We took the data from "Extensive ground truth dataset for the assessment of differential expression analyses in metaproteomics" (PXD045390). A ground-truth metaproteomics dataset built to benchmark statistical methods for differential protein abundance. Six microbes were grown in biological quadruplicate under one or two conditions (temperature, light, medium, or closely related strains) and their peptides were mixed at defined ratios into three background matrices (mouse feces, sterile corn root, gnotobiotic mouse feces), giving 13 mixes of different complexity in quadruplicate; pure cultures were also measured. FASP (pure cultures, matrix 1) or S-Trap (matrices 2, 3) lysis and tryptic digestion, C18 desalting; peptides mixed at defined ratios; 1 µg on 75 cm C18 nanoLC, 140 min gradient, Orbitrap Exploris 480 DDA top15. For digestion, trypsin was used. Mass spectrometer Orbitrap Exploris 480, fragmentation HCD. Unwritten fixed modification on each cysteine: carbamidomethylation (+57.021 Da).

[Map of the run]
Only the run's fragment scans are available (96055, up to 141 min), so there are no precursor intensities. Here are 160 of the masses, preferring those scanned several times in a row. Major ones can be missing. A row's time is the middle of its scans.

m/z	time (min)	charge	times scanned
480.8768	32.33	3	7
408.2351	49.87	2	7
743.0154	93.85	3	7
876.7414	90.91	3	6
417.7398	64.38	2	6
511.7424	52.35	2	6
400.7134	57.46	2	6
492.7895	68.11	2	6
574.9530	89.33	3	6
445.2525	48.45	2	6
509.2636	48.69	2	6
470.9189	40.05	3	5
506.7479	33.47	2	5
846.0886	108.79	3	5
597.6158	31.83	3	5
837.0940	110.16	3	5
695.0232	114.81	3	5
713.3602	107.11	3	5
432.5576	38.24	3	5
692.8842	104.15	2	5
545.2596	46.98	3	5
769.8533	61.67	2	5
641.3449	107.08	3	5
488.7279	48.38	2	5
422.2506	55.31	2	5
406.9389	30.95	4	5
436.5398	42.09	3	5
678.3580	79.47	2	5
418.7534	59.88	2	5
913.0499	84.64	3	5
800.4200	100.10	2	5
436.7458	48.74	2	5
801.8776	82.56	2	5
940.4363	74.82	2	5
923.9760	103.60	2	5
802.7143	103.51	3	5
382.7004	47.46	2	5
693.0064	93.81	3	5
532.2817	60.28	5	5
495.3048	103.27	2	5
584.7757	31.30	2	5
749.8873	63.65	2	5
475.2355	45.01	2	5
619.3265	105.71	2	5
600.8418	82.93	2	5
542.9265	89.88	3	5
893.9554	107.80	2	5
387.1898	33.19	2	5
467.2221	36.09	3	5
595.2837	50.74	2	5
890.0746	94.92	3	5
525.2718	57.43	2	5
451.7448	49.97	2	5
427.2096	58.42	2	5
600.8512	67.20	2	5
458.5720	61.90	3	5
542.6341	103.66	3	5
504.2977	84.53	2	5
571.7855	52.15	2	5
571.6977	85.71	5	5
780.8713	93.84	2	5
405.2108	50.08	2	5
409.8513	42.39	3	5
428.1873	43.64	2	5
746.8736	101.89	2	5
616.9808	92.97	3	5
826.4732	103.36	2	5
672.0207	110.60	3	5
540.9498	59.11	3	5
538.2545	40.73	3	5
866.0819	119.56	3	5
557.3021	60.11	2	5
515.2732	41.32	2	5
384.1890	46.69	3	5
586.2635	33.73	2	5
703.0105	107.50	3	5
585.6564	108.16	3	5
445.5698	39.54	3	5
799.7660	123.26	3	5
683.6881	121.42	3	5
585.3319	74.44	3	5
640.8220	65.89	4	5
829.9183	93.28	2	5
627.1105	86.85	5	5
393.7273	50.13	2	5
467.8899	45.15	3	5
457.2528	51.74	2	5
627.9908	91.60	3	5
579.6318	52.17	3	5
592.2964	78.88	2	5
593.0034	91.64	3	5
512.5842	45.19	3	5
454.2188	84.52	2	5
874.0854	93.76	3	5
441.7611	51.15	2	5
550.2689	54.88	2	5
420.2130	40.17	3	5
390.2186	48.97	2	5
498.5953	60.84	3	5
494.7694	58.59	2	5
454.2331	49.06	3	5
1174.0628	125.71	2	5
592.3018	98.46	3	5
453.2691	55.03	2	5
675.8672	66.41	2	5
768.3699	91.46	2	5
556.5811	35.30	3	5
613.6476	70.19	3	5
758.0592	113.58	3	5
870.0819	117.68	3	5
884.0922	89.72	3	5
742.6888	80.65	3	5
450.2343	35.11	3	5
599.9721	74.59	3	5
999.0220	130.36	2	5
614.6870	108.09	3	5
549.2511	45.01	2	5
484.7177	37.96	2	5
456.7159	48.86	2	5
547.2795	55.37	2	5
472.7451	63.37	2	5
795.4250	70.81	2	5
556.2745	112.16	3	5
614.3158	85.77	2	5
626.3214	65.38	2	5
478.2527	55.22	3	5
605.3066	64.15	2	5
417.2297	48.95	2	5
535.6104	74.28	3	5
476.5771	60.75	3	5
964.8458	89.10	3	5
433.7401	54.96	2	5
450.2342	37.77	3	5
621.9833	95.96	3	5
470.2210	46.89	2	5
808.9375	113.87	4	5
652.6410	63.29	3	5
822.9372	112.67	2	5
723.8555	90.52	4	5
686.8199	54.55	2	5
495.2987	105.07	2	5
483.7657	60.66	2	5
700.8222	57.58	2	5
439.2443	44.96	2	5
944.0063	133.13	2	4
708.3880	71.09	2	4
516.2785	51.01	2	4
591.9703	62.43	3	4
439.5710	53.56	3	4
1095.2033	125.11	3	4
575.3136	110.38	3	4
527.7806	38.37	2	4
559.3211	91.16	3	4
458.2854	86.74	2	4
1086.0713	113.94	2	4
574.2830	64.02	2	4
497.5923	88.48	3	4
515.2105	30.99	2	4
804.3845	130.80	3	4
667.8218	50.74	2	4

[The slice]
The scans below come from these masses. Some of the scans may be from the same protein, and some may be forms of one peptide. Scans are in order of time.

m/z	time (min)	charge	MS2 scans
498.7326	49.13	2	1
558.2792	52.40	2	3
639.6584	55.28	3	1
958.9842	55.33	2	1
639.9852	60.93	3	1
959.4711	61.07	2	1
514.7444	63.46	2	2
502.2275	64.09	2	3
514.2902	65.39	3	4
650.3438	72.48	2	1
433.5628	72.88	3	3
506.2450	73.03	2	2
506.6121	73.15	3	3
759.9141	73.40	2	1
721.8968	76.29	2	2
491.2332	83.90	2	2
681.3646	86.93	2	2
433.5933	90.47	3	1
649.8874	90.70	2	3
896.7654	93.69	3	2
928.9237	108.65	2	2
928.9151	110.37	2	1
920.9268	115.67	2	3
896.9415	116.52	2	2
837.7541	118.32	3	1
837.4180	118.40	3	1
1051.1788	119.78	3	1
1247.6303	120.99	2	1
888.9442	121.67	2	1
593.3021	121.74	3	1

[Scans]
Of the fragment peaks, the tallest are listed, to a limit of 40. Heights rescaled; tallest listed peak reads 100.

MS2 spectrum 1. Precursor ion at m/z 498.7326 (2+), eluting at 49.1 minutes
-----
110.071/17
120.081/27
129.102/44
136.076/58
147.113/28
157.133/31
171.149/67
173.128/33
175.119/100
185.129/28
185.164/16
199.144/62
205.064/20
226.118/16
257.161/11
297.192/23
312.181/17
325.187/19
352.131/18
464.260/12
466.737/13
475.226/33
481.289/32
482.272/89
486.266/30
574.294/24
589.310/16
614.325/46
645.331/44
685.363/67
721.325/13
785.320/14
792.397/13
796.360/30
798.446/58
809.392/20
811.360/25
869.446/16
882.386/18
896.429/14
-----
First choice: M[+15.9949]GFAVGNER
Conf.: confident
Protein: Aminotransferase (RL2096, Q1MHH5, Rhizobium johnstonii)
Peak annotations: Imm-F (120.081), y1 (175.119), b2 (205.064), b3 (352.131), y4 (475.226), y5 (574.294), y6 (645.331), y7 (792.397)

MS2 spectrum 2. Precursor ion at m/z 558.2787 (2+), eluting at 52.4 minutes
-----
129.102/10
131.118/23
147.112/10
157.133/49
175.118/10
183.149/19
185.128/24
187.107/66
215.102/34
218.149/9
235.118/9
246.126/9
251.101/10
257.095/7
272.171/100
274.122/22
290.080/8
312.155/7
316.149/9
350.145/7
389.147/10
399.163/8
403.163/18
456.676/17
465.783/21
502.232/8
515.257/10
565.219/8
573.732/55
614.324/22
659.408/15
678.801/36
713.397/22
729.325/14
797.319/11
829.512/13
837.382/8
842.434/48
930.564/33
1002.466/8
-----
First choice: LCEVVQDPR
Conf.: confident
Protein: Aminotransferase (RL2096, Q1MHH5, Rhizobium johnstonii)
Peak annotations: y1 (175.118), a2 (246.126), y2 (272.171), b2 (274.122), internal CEV (389.147), b3 (403.163), b4 (502.232), y4 (515.257), y5 (614.324), y6 (713.397), y7 (842.434), y8 (1002.466)

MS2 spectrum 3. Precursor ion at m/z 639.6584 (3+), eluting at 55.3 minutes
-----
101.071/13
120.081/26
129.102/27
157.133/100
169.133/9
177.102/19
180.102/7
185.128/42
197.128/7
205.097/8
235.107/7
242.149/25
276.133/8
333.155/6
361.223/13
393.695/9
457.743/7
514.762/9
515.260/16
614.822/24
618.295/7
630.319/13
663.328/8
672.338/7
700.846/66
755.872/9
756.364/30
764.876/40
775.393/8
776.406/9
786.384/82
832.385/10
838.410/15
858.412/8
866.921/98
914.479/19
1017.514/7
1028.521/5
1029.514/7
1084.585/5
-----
First choice: ALGFQGDGSGIKPASNGNAR
Conf.: confident
Protein: Hypothetical exported protein (RL4095, Q1MBU9, Rhizobium johnstonii)
Peak annotations: Imm-Q (101.071), Imm-F (120.081), a2 (157.133), internal GF-CO (177.102), b2 (185.128), internal GF (205.097), b3 (242.149), internal FQ (276.133), internal GFQ (333.155), y8²⁺ (393.695), y9²⁺ (457.743), b13²⁺ (614.822), y6 (618.295), y14-H2O²⁺ (663.328), y14²⁺ (672.338), y15²⁺ (700.846), y16-H2O²⁺ (755.872), y16-NH3²⁺ (756.364), y16²⁺ (764.876), y8 (786.384), y17²⁺ (838.410), y18-NH3²⁺ (858.412), y18²⁺ (866.921), y9 (914.479), y11 (1084.585)

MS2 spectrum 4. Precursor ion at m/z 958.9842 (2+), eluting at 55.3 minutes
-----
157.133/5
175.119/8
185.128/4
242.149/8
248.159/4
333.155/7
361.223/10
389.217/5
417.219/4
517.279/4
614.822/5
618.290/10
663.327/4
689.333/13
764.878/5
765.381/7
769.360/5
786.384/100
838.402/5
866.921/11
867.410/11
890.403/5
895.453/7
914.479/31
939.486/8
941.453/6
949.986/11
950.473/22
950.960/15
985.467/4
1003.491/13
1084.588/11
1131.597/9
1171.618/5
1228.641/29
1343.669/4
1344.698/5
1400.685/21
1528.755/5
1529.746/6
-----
Same neutral mass as scan 3, at another charge and at about the same time. Recurring here: scan 3's b13²⁺, y6, y8, y9, y11, y16²⁺, y17²⁺ and y18²⁺.
First choice: ALGFQGDGSGIKPASNGNAR
Conf.: confident
Protein: Hypothetical exported protein (RL4095, Q1MBU9, Rhizobium johnstonii)
Peak annotations: a2 (157.133), y1 (175.119), b2 (185.128), b3 (242.149), internal GFQ (333.155), a4 (361.223), b4 (389.217), y4 (417.219), b5 (517.279), b13²⁺ (614.822), y6 (618.290), y14-H2O²⁺ (663.327), b7 (689.333), y16²⁺ (764.878), y16²⁺ 13C (765.381), y8-NH3 (769.360), y8 (786.384), y17²⁺ (838.402), y18²⁺ (866.921), b10 (890.403), y9 (914.479), prec-H2O²⁺ (949.986), prec-NH3²⁺ (950.473), b11-H2O (985.467), b11 (1003.491), y11 (1084.588), b12 (1131.597), y12 (1171.618), b13 (1228.641), y14 (1343.669), y15 (1400.685), y16 (1528.755), y16 13C (1529.746)

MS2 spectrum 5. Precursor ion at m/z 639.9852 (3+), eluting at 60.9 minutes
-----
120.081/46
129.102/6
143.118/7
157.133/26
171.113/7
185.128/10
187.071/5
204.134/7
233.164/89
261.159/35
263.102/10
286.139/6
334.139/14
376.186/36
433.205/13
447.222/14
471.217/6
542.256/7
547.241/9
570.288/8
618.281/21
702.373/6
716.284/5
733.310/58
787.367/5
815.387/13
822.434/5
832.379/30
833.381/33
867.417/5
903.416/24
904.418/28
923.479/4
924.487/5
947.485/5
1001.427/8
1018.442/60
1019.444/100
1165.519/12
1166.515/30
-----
First choice: not identified

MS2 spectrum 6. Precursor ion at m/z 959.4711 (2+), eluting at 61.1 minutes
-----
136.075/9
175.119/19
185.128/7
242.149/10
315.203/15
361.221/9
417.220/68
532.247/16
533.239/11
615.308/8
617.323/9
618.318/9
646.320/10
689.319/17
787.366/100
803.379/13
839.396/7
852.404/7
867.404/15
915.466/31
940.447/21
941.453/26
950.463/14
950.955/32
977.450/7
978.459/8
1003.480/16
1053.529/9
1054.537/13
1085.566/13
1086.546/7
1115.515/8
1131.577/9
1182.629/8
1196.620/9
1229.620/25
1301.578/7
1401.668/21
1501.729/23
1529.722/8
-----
Compared with scan 4, this peptide measures about 0.97 Da heavier. The peaks in common include that scan's b2, b3, b7, b11, b12, y1 and y4. Moved by the same mass: that scan's y8 to 787.366, y9 to 915.466, y11 to 1085.566, y15 to 1401.668, y16 to 1529.722.
First choice: ALGFQGDGSGIKPASN[+0.9840]GNAR
Conf.: confident
Protein: Hypothetical exported protein (RL4095, Q1MBU9, Rhizobium johnstonii)
Peak annotations: y1 (175.119), b2 (185.128), b3 (242.149), y4 (417.220), y5 (532.247), y13²⁺ (615.308), b7 (689.319), y8 (787.366), y18²⁺ (867.404), y9 (915.466), prec-H2O²⁺ (950.463), prec-NH3²⁺ (950.955), b11 (1003.480), y11 (1085.566), b12 (1131.577), y13 (1229.620), y15 (1401.668), b16 (1501.729), y16 (1529.722)

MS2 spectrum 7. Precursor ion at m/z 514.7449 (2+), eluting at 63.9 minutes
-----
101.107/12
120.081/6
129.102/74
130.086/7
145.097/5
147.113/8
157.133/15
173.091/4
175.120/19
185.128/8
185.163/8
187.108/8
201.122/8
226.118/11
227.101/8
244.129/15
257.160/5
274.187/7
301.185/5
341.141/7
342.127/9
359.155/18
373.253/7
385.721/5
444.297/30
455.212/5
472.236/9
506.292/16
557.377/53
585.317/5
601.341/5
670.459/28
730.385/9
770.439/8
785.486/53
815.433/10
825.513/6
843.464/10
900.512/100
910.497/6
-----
First choice: DVM[+15.9949]VESFGK as its M+1 isotope
Conf.: possible
Protein: Aminotransferase (RL2096, Q1MHH5, Rhizobium johnstonii), if the peptide is right
Peak annotations: Imm-K (101.107), Imm-F (120.081), y1-H2O (129.102), y1-NH3 (130.086), y1 (147.113), a2 (187.108)

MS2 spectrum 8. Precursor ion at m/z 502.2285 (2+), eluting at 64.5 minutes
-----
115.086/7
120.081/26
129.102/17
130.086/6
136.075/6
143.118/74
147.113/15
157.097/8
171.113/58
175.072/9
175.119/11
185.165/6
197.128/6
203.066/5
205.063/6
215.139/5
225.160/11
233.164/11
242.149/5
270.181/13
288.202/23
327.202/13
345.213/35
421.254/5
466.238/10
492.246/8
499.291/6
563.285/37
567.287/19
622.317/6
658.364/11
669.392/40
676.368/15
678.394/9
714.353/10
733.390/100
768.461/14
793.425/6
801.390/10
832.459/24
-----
First choice: DSSFTGSFR
Conf.: probable
Protein: Hypothetical exported protein (RL4095, Q1MBU9, Rhizobium johnstonii)
Peak annotations: Imm-F (120.081), a2 (175.072), y1 (175.119), b2 (203.066), y4 (466.238), y5 (567.287), y6 (714.353), y7 (801.390)
Further peaks fit a co-eluting peptide: GLVGIAM[+15.9949]PTK [z=2] - y1 (147.113), b2 (171.113), b3 (270.181), b4 (327.202), y3 (345.213), y4 (492.246), y5 (563.285), y6 (676.368), y7 (733.390), y8 (832.459)

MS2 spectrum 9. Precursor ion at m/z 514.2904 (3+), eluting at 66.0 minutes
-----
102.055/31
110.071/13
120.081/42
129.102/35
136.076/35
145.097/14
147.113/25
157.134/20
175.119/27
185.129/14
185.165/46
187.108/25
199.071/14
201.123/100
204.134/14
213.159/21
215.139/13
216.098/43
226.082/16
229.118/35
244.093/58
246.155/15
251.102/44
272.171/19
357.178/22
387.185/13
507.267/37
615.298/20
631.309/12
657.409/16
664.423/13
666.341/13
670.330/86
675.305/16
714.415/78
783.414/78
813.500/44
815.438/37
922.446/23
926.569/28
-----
First choice: unidentified

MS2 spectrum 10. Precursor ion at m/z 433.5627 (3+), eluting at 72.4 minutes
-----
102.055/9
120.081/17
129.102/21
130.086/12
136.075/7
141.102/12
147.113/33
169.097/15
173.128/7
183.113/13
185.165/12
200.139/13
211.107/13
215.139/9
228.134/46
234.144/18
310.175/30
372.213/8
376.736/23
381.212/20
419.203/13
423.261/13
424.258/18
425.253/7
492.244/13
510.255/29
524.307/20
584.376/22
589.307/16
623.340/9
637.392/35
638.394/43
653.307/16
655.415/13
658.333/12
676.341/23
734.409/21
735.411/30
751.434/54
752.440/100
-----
First choice: FRDLGSLEFSK
Conf.: confident
Protein: Aminotransferase (RL2096, Q1MHH5, Rhizobium johnstonii)
Peak annotations: Imm-E (102.055), Imm-F (120.081), y1-H2O (129.102), y1-NH3 (130.086), y1 (147.113), y2 (234.144), y3 (381.212), b3 (419.203), y4-H2O (492.244), y4 (510.255), b5 (589.307), y5 (623.340), b6-H2O (658.333), b6 (676.341)
Further peaks fit a co-eluting peptide: INLTLYK [z=2] - b2 (228.134), y2 (310.175), y3 (423.261), y4 (524.307), y5 (637.392), y6 (751.434)

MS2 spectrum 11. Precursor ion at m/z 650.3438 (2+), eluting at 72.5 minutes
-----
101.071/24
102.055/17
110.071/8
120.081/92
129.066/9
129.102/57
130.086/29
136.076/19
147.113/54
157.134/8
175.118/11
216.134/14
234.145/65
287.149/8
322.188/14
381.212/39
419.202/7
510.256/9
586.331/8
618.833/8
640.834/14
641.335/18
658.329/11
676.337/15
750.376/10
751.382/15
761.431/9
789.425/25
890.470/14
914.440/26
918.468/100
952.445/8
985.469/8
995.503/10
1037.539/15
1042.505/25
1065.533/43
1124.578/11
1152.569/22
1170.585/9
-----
First choice: FRDLGSLEFSK as its M+1 isotope
Conf.: confident
Protein: Aminotransferase (RL2096, Q1MHH5, Rhizobium johnstonii)
Peak annotations: Imm-E (102.055), Imm-F (120.081), y1-H2O (129.102), y1-NH3 (130.086), y1 (147.113), y2-H2O (216.134), y2 (234.145), b2-NH3 (287.149), y3 (381.212), b3 (419.202), y4 (510.256), prec-H2O²⁺ (640.834), prec-H2O²⁺ 13C (641.335), b6-H2O (658.329), b6 (676.337), a7 (761.431), b7 (789.425), a8 (890.470), b8 (918.468), y9 (995.503), a9 (1037.539), b9 (1065.533), a10 (1124.578), b10 (1152.569)

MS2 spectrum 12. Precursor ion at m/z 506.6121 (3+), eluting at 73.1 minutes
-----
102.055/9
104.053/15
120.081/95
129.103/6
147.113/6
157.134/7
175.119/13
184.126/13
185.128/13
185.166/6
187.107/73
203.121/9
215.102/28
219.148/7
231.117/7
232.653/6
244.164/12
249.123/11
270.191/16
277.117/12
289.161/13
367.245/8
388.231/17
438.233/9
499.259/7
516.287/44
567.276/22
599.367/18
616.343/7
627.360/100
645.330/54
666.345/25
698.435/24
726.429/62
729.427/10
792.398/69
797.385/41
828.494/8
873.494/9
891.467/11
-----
First choice: RLPPYVFEQVNR
Conf.: confident
Protein: Aminotransferase (RL2096, Q1MHH5, Rhizobium johnstonii)
Peak annotations: Imm-E (102.055), Imm-F (120.081), y1 (175.119), b3²⁺ (184.126), b4²⁺ (232.653), internal FE-CO (249.123), b2 (270.191), internal FE (277.117), y2 (289.161), b3 (367.245), y3 (388.231), y4-NH3 (499.259), y4 (516.287), a5 (599.367), b5 (627.360), y5 (645.330), a6 (698.435), b6 (726.429), y6 (792.398), b7 (873.494), y7 (891.467)
Further peaks fit a co-eluting peptide: DVMVESFGK [z=2] - y1 (147.113), b2 (215.102), y4 (438.233), y5 (567.276), y6 (666.345), y7 (797.385)

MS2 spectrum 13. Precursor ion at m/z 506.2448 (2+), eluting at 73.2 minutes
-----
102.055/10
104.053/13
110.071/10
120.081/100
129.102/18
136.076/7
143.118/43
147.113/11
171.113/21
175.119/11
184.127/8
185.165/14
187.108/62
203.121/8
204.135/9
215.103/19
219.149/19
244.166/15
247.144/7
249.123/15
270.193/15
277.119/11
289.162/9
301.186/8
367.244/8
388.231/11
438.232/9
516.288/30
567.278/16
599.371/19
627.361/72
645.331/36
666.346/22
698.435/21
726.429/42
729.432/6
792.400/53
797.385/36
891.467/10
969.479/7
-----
First choice: DVMVESFGK
Conf.: confident
Protein: Aminotransferase (RL2096, Q1MHH5, Rhizobium johnstonii)
Peak annotations: Imm-E (102.055), Imm-M (104.053), Imm-F (120.081), y1-H2O (129.102), y1 (147.113), a2 (187.108), y2 (204.135), b2 (215.103), y4 (438.232), y5 (567.278), y6 (666.346), y7 (797.385)
Further peaks fit a co-eluting peptide: RLPPYVFEQVNR [z=3] - y1 (175.119), b2 (270.193), y2 (289.162), b3 (367.244), y3 (388.231), y4 (516.288), b5 (627.361), y5 (645.331), b6 (726.429), y6 (792.400), y7 (891.467)

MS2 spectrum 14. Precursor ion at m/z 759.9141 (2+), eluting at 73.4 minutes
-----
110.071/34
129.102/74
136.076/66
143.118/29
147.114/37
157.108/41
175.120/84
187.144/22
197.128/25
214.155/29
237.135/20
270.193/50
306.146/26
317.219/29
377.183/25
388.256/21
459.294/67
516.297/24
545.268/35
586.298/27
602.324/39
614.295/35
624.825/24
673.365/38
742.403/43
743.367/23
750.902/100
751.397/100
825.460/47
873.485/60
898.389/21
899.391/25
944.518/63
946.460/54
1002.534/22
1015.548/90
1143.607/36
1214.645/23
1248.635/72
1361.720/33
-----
First choice: RLPPYVFEQVNR as its M+1 isotope
Conf.: likely
Protein: Aminotransferase (RL2096, Q1MHH5, Rhizobium johnstonii), if the peptide is right
Peak annotations: Imm-Y (136.076), y1-H2O (157.108), y1 (175.120), b2 (270.193), y4 (516.297), y10²⁺ (624.825), prec-NH3²⁺ (750.902), prec-NH3²⁺ 13C (751.397), b7 (873.485), b8 (1002.534), y10 (1248.635), y11 (1361.720)

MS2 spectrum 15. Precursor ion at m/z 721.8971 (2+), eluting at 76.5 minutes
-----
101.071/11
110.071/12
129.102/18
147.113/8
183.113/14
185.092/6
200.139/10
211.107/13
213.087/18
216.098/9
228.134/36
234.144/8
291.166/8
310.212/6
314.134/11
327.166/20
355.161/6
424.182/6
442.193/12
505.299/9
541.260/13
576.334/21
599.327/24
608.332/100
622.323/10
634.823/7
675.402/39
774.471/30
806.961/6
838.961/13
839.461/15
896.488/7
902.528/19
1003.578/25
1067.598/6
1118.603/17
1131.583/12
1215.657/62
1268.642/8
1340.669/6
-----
First choice: LNPDTQVVATLGSK
Conf.: confident
Protein: Aminotransferase (RL2096, Q1MHH5, Rhizobium johnstonii)
Peak annotations: Imm-Q (101.071), y1-H2O (129.102), y1 (147.113), internal PD-CO (185.092), a2 (200.139), b2-NH3 (211.107), internal PD (213.087), b2 (228.134), y2 (234.144), y3 (291.166), internal PDT (314.134), internal PDTQ (442.193), y5 (505.299), b5 (541.260), y6 (576.334), y12-H2O²⁺ (599.327), y12²⁺ (608.332), y7 (675.402), y8 (774.471), y9 (902.528), y10 (1003.578), y11 (1118.603), y12 (1215.657)

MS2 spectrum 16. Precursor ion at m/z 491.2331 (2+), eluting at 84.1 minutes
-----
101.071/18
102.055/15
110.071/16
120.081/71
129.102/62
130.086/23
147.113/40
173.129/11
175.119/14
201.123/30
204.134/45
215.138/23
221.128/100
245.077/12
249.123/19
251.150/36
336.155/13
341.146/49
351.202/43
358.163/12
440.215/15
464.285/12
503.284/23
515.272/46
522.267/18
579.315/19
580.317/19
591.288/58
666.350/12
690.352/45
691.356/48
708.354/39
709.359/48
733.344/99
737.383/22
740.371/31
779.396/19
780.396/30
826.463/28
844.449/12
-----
First choice: TFSMPGWR
Conf.: confident
Protein: Aminotransferase (RL2096, Q1MHH5, Rhizobium johnstonii)
Peak annotations: Imm-F (120.081), y1 (175.119), a2 (221.128), b2 (249.123), b3 (336.155), y4 (515.272), y6 (733.344)
Further peaks fit a co-eluting peptide: LHPENVAEDLFGK [z=3] - y1 (147.113), y2 (204.134), b2 (251.150), y3 (351.202), y4 (464.285), y5 (579.315), b5 (591.288), b6 (690.352), y6 (708.354), y7 (779.396)

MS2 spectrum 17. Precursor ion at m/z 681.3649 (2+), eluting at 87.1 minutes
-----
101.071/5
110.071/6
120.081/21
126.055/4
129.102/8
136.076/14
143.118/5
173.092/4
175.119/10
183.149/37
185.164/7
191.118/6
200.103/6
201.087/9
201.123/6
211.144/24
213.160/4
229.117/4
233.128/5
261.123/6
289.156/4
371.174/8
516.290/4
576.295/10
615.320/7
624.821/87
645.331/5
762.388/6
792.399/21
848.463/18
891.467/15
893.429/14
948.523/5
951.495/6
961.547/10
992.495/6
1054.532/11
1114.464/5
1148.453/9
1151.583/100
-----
Relative to scan 12, the neutral mass is about 156.10 Da lighter. Shared peaks include scan 12's y1, y4, y5, y6 and y7. Moved by the same mass: that scan's b3 to 211.144 (b2 here).
First choice: LPPYVFEQVNR
Conf.: confident
Protein: Aminotransferase (RL2096, Q1MHH5, Rhizobium johnstonii)
Peak annotations: Imm-Q (101.071), Imm-F (120.081), Imm-Y (136.076), y1 (175.119), a2 (183.149), b2 (211.144), internal PY-CO (233.128), internal PY (261.123), y4 (516.290), y9²⁺ (576.295), y10²⁺ (624.821), y5 (645.331), y6 (792.399), y7 (891.467), y8 (1054.532), y9 (1151.583)

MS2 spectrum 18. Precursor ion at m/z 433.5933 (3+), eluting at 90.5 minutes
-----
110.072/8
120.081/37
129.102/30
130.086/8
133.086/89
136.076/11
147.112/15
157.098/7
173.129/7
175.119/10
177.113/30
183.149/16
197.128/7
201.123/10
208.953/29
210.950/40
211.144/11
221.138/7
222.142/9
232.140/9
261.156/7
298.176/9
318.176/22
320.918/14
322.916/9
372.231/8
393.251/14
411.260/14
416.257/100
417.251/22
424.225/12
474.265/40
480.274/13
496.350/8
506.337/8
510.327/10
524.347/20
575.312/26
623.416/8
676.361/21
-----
First choice: LPLSLVTTGVGNK
Conf.: confident
Protein: Hypothetical exported protein (RL4095, Q1MBU9, Rhizobium johnstonii)
Peak annotations: y1-H2O (129.102), y1-NH3 (130.086), y1 (147.112), a2 (183.149), b2 (211.144), y2 (261.156), internal PLS (298.176), y3 (318.176), b4-H2O (393.251), b4 (411.260), y4 (417.251), y5 (474.265), a5 (496.350), b5-H2O (506.337), internal PLSLV (510.327), b5 (524.347), y6 (575.312), b6 (623.416), y7 (676.361)

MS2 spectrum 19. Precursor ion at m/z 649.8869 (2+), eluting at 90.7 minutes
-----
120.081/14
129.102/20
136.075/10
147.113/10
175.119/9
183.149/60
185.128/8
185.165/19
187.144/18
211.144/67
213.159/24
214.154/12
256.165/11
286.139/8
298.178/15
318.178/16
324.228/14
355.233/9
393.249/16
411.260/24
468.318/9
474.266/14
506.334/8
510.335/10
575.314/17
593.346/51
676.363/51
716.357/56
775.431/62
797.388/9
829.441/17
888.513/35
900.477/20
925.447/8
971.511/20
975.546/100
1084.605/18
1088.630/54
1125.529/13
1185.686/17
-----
The same neutral mass as scan 18, in a different charge state and at about the same time. The peaks in common include that scan's b2, b4, y1, y3, y5, y6 and y7.
First choice: LPLSLVTTGVGNK
Conf.: confident
Protein: Hypothetical exported protein (RL4095, Q1MBU9, Rhizobium johnstonii)
Peak annotations: y1-H2O (129.102), y1 (147.113), a2 (183.149), internal LV-CO (185.165), b2 (211.144), internal LV (213.159), internal PLS (298.178), y3 (318.178), b3 (324.228), b4-H2O (393.249), b4 (411.260), y5 (474.266), b5-H2O (506.334), y6 (575.314), y12²⁺ (593.346), y7 (676.363), y8 (775.431), y9 (888.513), y10 (975.546), y11 (1088.630), y12 (1185.686)
Further peaks fit a co-eluting peptide: QLLGDLALAEQGHEDIAR [z=3] - y1 (175.119), b3 (355.233), y7 (797.388), y8 (925.447), y10 (1125.529)

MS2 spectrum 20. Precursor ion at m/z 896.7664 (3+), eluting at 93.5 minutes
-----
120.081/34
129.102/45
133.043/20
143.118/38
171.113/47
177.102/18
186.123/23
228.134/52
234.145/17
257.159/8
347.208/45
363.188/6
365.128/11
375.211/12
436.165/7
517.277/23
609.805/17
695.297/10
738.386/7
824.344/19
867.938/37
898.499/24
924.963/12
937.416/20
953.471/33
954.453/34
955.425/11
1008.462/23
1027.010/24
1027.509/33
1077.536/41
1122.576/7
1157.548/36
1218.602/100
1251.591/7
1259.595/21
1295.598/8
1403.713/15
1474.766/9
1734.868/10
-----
First choice: VAGFCTFGNPYAGKPIAIECTAESK
Conf.: confident
Protein: Hypothetical exported protein (RL4095, Q1MBU9, Rhizobium johnstonii)
Peak annotations: Imm-F (120.081), y1-H2O (129.102), Imm-C(cam) (133.043), a2 (143.118), b2 (171.113), internal GK (186.123), b3 (228.134), y2 (234.145), internal AGK (257.159), y3 (363.188), internal GFC (365.128), internal AGFC (436.165), internal PYAGK (517.277), y11²⁺ (609.805), y6 (695.297), y7 (824.344), y16²⁺ (867.938), y17²⁺ (924.963), y8 (937.416), y18²⁺ (953.471), y9 (1008.462), y19²⁺ (1027.010), y19²⁺ 13C (1027.509), y20²⁺ (1077.536), y21²⁺ (1157.548), y11 (1218.602), y23²⁺ (1259.595), y13 (1403.713), y14 (1474.766), y16 (1734.868)

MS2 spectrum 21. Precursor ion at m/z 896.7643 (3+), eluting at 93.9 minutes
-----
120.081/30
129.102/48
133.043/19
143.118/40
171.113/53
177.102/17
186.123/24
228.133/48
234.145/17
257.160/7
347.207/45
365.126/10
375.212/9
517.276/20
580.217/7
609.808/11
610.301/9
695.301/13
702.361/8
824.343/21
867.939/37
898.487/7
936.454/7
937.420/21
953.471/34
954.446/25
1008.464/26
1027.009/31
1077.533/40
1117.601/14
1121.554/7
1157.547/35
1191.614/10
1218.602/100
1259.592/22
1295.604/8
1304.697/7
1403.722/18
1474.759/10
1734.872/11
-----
The same precursor as scan 20 and at about the same time. Recurring here: that scan's y14, y16, y16²⁺, y18²⁺, y19²⁺, y20²⁺, y21²⁺ and y23²⁺.
First choice: VAGFCTFGNPYAGKPIAIECTAESK
Conf.: confident
Protein: Hypothetical exported protein (RL4095, Q1MBU9, Rhizobium johnstonii)
Peak annotations: Imm-F (120.081), y1-H2O (129.102), Imm-C(cam) (133.043), a2 (143.118), b2 (171.113), internal GK (186.123), b3 (228.133), y2 (234.145), internal AGK (257.160), internal GFC (365.126), internal PYAGK (517.276), y11²⁺ (609.808), y6 (695.301), y13²⁺ (702.361), y7 (824.343), y16²⁺ (867.939), y8 (937.420), y18²⁺ (953.471), y9 (1008.464), y19²⁺ (1027.009), y20²⁺ (1077.533), y10 (1121.554), y21²⁺ (1157.547), y11 (1218.602), y23²⁺ (1259.592), y13 (1403.722), y14 (1474.759), y16 (1734.872)

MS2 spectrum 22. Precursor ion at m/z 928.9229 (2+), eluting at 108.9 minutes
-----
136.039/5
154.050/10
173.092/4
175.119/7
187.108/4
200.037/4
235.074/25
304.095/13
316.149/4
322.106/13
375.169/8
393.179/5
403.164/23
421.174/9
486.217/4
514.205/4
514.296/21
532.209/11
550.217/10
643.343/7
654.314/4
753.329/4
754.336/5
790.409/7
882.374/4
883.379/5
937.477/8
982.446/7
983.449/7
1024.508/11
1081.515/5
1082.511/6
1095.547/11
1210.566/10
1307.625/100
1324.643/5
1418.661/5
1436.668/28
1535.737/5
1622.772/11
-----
First choice: SM[+15.9949]SVEPDASFFEPLER
Conf.: confident
Protein: Aminotransferase (RL2096, Q1MHH5, Rhizobium johnstonii)
Peak annotations: y1 (175.119), internal SV (187.108), b2 (235.074), b3-H2O (304.095), internal SVE (316.149), b3 (322.106), a4 (393.179), b4-H2O (403.164), b4 (421.174), b5-CH4SO (486.217), y4 (514.296), b5-H2O (532.209), b5 (550.217), y5 (643.343), y11²⁺ (654.314), y6 (790.409), y7 (937.477), y8 (1024.508), y9 (1095.547), y10 (1210.566), y11 (1307.625), y12-H2O (1418.661), y12 (1436.668), y13 (1535.737), y14 (1622.772)

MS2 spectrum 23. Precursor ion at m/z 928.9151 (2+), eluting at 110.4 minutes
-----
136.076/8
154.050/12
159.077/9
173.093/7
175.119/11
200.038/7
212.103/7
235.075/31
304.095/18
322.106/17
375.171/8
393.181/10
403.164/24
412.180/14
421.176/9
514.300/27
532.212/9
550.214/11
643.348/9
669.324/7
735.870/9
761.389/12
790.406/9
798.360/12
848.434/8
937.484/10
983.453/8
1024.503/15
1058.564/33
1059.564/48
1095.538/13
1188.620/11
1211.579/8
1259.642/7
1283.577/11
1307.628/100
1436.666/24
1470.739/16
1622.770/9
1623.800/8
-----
Same precursor as scan 22, but 2 min later. Shared peaks include scan 22's y5, y6, y7, y8, y9, y11, y12 and y14.
First choice: SM[+15.9949]SVEPDASFFEPLER
Conf.: probable
Protein: Aminotransferase (RL2096, Q1MHH5, Rhizobium johnstonii)
Peak annotations: y1 (175.119), b2 (235.075), b3-H2O (304.095), b3 (322.106), a4 (393.181), b4-H2O (403.164), b4 (421.176), y4 (514.300), b5-H2O (532.212), b5 (550.214), y5 (643.348), y6 (790.406), y7 (937.484), y8 (1024.503), y9 (1095.538), y11 (1307.628), y12 (1436.666), y14 (1622.770)
Further peaks fit a co-eluting peptide: SALDPNAEPLSPGDFIGR [z=2] - b2 (159.077), b7 (669.324), y7 (761.389), b8 (798.360), y10 (1058.564)

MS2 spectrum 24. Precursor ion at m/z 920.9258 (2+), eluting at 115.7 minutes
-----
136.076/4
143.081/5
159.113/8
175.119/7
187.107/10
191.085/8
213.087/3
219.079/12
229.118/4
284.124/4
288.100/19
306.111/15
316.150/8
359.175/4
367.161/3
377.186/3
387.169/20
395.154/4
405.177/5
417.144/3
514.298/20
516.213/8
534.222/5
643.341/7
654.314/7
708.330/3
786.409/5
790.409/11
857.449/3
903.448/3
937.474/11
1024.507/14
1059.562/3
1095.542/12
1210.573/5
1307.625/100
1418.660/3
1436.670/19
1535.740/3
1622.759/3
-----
Against scan 23, the neutral mass is about 15.98 Da lighter. The peaks in common include scan 23's y5, y6, y7, y8, y9, y11, y12 and y14.
First choice: SMSVEPDASFFEPLER
Conf.: confident
Protein: Aminotransferase (RL2096, Q1MHH5, Rhizobium johnstonii)
Peak annotations: internal SV-CO (159.113), y1 (175.119), internal SV (187.107), a2 (191.085), internal PD (213.087), b2 (219.079), internal VE (229.118), internal PDA (284.124), b3-H2O (288.100), b3 (306.111), internal SVE (316.150), a4 (377.186), b4-H2O (387.169), b4 (405.177), y4 (514.298), b5-H2O (516.213), b5 (534.222), y5 (643.341), y11²⁺ (654.314), y6 (790.409), y7 (937.474), y8 (1024.507), y9 (1095.542), y10 (1210.573), y11 (1307.625), y12-H2O (1418.660), y12 (1436.670), y13 (1535.740), y14 (1622.759)

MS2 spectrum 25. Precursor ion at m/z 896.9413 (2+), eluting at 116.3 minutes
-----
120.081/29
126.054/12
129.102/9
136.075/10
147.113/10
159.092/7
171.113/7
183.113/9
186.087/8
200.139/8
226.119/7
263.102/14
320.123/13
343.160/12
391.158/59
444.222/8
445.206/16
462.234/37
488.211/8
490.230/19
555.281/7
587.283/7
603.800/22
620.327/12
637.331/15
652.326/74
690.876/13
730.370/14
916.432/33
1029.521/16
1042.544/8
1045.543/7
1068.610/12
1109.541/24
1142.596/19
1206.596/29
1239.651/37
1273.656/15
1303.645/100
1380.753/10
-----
First choice: AGFDVPPPAATM[+15.9949]FAWAK
Conf.: probable
Protein: Aminotransferase (RL2096, Q1MHH5, Rhizobium johnstonii)
Peak annotations: Imm-F (120.081), y1-H2O (129.102), y1 (147.113), Imm-W (159.092), y2-H2O (200.139), internal FD (263.102), internal GFD (320.123), b4 (391.158), a5 (462.234), b5 (490.230), y10²⁺ (555.281), b6 (587.283), y11²⁺ (603.800), y12-CH4SO²⁺ (620.327), y12²⁺ (652.326), y10-CH4SO (1045.543), y10 (1109.541), y11-CH4SO (1142.596), y11 (1206.596), y12-CH4SO (1239.651), y12 (1303.645)

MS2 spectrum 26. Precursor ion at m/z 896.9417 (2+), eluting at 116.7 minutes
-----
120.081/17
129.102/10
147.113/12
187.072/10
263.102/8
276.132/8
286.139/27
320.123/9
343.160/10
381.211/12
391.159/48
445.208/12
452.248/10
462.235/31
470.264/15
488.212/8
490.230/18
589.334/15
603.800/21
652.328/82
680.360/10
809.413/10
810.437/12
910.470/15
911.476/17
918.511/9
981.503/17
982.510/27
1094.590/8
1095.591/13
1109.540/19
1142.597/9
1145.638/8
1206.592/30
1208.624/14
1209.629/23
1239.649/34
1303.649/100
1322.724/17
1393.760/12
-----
Same precursor as scan 25 and at about the same time. Shared peaks include that scan's b4, b5, y1, y10, y11, y11²⁺, y12 and y12²⁺.
First choice: AGFDVPPPAATM[+15.9949]FAWAK
Conf.: probable
Protein: Aminotransferase (RL2096, Q1MHH5, Rhizobium johnstonii)
Peak annotations: Imm-F (120.081), y1-H2O (129.102), y1 (147.113), internal FD (263.102), b3 (276.132), internal GFD (320.123), b4 (391.159), a5 (462.235), internal PAATM[+15.9949] (488.212), b5 (490.230), y11²⁺ (603.800), y12²⁺ (652.328), y10 (1109.540), y11-CH4SO (1142.597), y11 (1206.592), y12-CH4SO (1239.649), y12 (1303.649)
Further peaks fit a co-eluting peptide: EGVLALNLATGVPM[+15.9949]VYK [z=2] - b2 (187.072), b3 (286.139), y8 (910.470), y9 (981.503), y10 (1094.590), y11 (1208.624)

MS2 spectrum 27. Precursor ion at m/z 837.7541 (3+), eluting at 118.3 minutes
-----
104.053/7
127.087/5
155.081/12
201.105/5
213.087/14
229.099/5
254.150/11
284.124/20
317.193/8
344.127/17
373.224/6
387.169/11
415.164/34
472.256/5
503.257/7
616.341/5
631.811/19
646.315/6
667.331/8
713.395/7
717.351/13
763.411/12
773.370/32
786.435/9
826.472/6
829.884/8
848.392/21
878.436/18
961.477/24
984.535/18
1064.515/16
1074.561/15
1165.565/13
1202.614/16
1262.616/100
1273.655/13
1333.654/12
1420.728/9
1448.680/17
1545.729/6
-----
First choice: AGGADIIDLGM[+15.9949]GNPDLPTPQSIVDK as its M+1 isotope
Conf.: possible
Protein: Aminotransferase (RL2096, Q1MHH5, Rhizobium johnstonii), if the peptide is right
Peak annotations: Imm-M (104.053), y7 (786.435), y9 (984.535)

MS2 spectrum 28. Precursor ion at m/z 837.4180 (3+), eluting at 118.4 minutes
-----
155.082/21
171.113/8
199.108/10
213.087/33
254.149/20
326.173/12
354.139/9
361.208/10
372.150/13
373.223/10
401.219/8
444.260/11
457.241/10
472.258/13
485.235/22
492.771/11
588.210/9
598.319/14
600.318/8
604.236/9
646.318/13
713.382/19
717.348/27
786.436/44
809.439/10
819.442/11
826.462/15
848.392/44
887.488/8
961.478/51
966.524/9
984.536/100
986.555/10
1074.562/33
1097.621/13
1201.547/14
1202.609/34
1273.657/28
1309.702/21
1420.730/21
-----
First choice: AGGADIIDLGM[+15.9949]GNPDLPTPQSIVDK
Conf.: probable
Protein: Aminotransferase (RL2096, Q1MHH5, Rhizobium johnstonii)
Peak annotations: internal PDL (326.173), b5-H2O (354.139), y3 (361.208), b5 (372.150), a6 (457.241), b6 (485.235), y9²⁺ (492.771), b7 (598.319), y7 (786.436), y8 (887.488), y9-H2O (966.524), y9 (984.536), y10 (1097.621), b13 (1201.547), y12 (1309.702)
Further peaks fit a co-eluting peptide: GPVFAQLLMADEINR [z=2] - b2 (155.082), b3 (254.149), b4 (401.219), b5 (472.258), b6 (600.318), y5 (646.318), y6 (717.348), y7 (848.392), y8 (961.478), y9 (1074.562), y11 (1273.657), y12 (1420.730)

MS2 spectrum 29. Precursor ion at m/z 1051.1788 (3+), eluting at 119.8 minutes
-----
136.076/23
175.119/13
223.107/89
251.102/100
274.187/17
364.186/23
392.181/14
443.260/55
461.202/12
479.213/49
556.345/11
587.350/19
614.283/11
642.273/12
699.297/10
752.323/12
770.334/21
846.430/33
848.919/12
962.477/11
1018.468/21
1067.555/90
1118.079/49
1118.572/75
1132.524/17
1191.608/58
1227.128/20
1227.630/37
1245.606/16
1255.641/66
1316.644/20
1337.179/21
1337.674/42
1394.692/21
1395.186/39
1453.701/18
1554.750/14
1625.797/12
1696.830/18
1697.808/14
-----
First choice: SYLDYGAFTPIQVAATHALNGDGSDIAEVR
Conf.: confident
Protein: Aminotransferase (RL2096, Q1MHH5, Rhizobium johnstonii)
Peak annotations: Imm-Y (136.076), y1 (175.119), a2 (223.107), b2 (251.102), y2 (274.187), b3 (364.186), internal YLD (392.181), b4-H2O (461.202), b4 (479.213), y5 (587.350), a5 (614.283), b5 (642.273), b6 (699.297), b7-H2O (752.323), b7 (770.334), y8 (846.430), y17²⁺ (848.919), y19²⁺ (962.477), y22²⁺ (1118.079), y22²⁺ 13C (1118.572), y11 (1132.524), y23²⁺ (1191.608), y24²⁺ (1227.128), y24²⁺ 13C (1227.630), y12 (1245.606), y25²⁺ (1255.641), y13 (1316.644), y26²⁺ (1337.179), y26²⁺ 13C (1337.674), y27²⁺ (1394.692), y27²⁺ 13C (1395.186), y14 (1453.701), y15 (1554.750), y16 (1625.797), y17 (1696.830)

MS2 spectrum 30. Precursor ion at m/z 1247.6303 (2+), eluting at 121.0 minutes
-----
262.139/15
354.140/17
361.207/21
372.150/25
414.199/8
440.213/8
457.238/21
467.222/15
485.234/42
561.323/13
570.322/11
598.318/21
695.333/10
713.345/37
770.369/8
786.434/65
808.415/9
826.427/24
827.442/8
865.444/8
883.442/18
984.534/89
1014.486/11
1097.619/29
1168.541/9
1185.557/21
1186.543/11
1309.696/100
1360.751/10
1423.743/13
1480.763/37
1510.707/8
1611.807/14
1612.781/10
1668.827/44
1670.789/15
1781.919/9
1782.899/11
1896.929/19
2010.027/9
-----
Compared with scan 28, the neutral mass is about 15.99 Da lighter. Shared peaks include that scan's b5, b6, b7, y3, y7, y9, y10 and y12. Moved by the same mass: scan 28's b13 to 1185.557.
First choice: AGGADIIDLGMGNPDLPTPQSIVDK
Conf.: confident
Protein: Aminotransferase (RL2096, Q1MHH5, Rhizobium johnstonii)
Peak annotations: y2 (262.139), b5-H2O (354.140), y3 (361.207), b5 (372.150), internal TPQS (414.199), internal NPDL (440.213), a6 (457.238), b6-H2O (467.222), b6 (485.234), y5 (561.323), a7 (570.322), b7 (598.318), b8-H2O (695.333), b8 (713.345), y7 (786.434), b9-H2O (808.415), b9 (826.427), b10-H2O (865.444), b10 (883.442), y9 (984.534), b11 (1014.486), y10 (1097.619), b13 (1185.557), y12 (1309.696), y13 (1423.743), y14 (1480.763), b16 (1510.707), y15 (1611.807), y16 (1668.827), y17 (1781.919), y18 (1896.929), y19 (2010.027)

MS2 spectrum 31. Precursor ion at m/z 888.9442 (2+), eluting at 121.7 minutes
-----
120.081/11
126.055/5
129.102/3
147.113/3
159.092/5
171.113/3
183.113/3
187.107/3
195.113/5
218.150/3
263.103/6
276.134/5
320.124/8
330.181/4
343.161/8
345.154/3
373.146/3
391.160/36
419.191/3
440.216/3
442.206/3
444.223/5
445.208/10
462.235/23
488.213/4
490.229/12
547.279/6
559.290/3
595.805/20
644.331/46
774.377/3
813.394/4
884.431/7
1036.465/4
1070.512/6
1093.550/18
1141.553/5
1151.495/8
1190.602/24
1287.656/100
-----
Relative to scan 25, this peptide measures about 15.99 Da lighter. Recurring here: that scan's b4, b5 and y1. Shifted by that mass, divided by the ion's charge: that scan's y10 to 1093.550, y10²⁺ to 547.279, y11 to 1190.602, y11²⁺ to 595.805, y12 to 1287.656.
First choice: AGFDVPPPAATMFAWAK
Conf.: probable
Protein: Aminotransferase (RL2096, Q1MHH5, Rhizobium johnstonii)
Peak annotations: Imm-F (120.081), y1-H2O (129.102), y1 (147.113), Imm-W (159.092), internal PP (195.113), y2 (218.150), internal FD (263.103), b3 (276.134), internal GFD (320.124), b4-H2O (373.146), b4 (391.160), internal GFDV (419.191), a5 (462.235), b5 (490.229), y10²⁺ (547.279), y11²⁺ (595.805), y12²⁺ (644.331), y10 (1093.550), y11 (1190.602), y12 (1287.656)

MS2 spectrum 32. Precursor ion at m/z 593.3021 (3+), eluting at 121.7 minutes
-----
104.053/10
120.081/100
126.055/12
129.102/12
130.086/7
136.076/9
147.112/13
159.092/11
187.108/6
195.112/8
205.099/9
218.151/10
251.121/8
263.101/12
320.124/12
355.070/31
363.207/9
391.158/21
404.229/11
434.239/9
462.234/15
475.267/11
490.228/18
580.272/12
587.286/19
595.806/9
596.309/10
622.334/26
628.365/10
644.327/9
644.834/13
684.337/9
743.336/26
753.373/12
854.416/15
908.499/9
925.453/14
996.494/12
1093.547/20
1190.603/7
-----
First choice: AGFDVPPPAATMFAWAK as its M+1 isotope
Conf.: confident
Protein: Aminotransferase (RL2096, Q1MHH5, Rhizobium johnstonii)
Peak annotations: Imm-M (104.053), Imm-F (120.081), y1-H2O (129.102), y1-NH3 (130.086), y1 (147.112), Imm-W (159.092), internal PP (195.112), y2 (218.151), internal FD (263.101), internal GFD (320.124), b4 (391.158), y3 (404.229), internal PPPAA (434.239), a5 (462.234), y4 (475.267), b5 (490.228), b6 (587.286), y11²⁺ (595.806), y11²⁺ 13C (596.309), y5 (622.334), y12²⁺ (644.327), y12²⁺ 13C (644.834), b7 (684.337), y6 (753.373), y7 (854.416), y8 (925.453), y9 (996.494), y10 (1093.547), y11 (1190.603)

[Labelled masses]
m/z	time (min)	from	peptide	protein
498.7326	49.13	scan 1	M[+15.9949]GFAVGNER	Aminotransferase (Q1MHH5)
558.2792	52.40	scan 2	LCEVVQDPR	Aminotransferase (Q1MHH5)
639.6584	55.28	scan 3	ALGFQGDGSGIKPASNGNAR	Hypothetical exported protein (Q1MBU9)
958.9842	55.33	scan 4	ALGFQGDGSGIKPASNGNAR	Hypothetical exported protein (Q1MBU9)
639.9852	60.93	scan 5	unknown	-
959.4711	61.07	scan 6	ALGFQGDGSGIKPASN[+0.9840]GNAR	Hypothetical exported protein (Q1MBU9)
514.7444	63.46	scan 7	DVM[+15.9949]VESFGK as its M+1 isotope (only a guess)	Aminotransferase (Q1MHH5), if the peptide is right
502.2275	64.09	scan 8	DSSFTGSFR	Hypothetical exported protein (Q1MBU9)
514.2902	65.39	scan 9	unknown	-
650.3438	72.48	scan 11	FRDLGSLEFSK as its M+1 isotope	Aminotransferase (Q1MHH5)
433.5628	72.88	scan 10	FRDLGSLEFSK	Aminotransferase (Q1MHH5)
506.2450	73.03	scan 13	DVMVESFGK	Aminotransferase (Q1MHH5)
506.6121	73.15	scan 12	RLPPYVFEQVNR	Aminotransferase (Q1MHH5)
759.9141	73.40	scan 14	RLPPYVFEQVNR as its M+1 isotope (uncertain)	Aminotransferase (Q1MHH5), if the peptide is right
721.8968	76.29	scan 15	LNPDTQVVATLGSK	Aminotransferase (Q1MHH5)
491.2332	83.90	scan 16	TFSMPGWR	Aminotransferase (Q1MHH5)
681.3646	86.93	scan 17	LPPYVFEQVNR	Aminotransferase (Q1MHH5)
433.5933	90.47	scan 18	LPLSLVTTGVGNK	Hypothetical exported protein (Q1MBU9)
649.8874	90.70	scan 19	LPLSLVTTGVGNK	Hypothetical exported protein (Q1MBU9)
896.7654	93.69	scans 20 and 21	VAGFCTFGNPYAGKPIAIECTAESK	Hypothetical exported protein (Q1MBU9)
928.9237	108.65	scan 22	SM[+15.9949]SVEPDASFFEPLER	Aminotransferase (Q1MHH5)
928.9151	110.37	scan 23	SM[+15.9949]SVEPDASFFEPLER	Aminotransferase (Q1MHH5)
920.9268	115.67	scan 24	SMSVEPDASFFEPLER	Aminotransferase (Q1MHH5)
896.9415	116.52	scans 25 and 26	AGFDVPPPAATM[+15.9949]FAWAK	Aminotransferase (Q1MHH5)
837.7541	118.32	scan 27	AGGADIIDLGM[+15.9949]GNPDLPTPQSIVDK as its M+1 isotope (uncertain)	Aminotransferase (Q1MHH5), if the peptide is right
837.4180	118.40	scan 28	AGGADIIDLGM[+15.9949]GNPDLPTPQSIVDK	Aminotransferase (Q1MHH5)
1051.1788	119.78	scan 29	SYLDYGAFTPIQVAATHALNGDGSDIAEVR	Aminotransferase (Q1MHH5)
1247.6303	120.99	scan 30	AGGADIIDLGMGNPDLPTPQSIVDK	Aminotransferase (Q1MHH5)
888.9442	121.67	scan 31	AGFDVPPPAATMFAWAK	Aminotransferase (Q1MHH5)
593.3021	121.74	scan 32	AGFDVPPPAATMFAWAK as its M+1 isotope	Aminotransferase (Q1MHH5)

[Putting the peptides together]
- Scans 1, 2, 10, 11, 12, 13, 15, 16, 17, 22, 23, 24, 25, 26, 28, 29, 30, 31 and 32: 12 peptides of Aminotransferase (RL2096, Q1MHH5, Rhizobium johnstonii). These scans cover residues 13-24, 31-64, 93-106, 146-161, 243-259, 269-298, 306-331 and 336-346 of its 409 residues. Scans 7, 14 and 27 may belong here too.
- Scans 3, 4, 6, 8, 18, 19, 20 and 21: 4 peptides of Hypothetical exported protein (RL4095, Q1MBU9, Rhizobium johnstonii). These scans cover residues 86-118 and 125-158 of its 168 residues.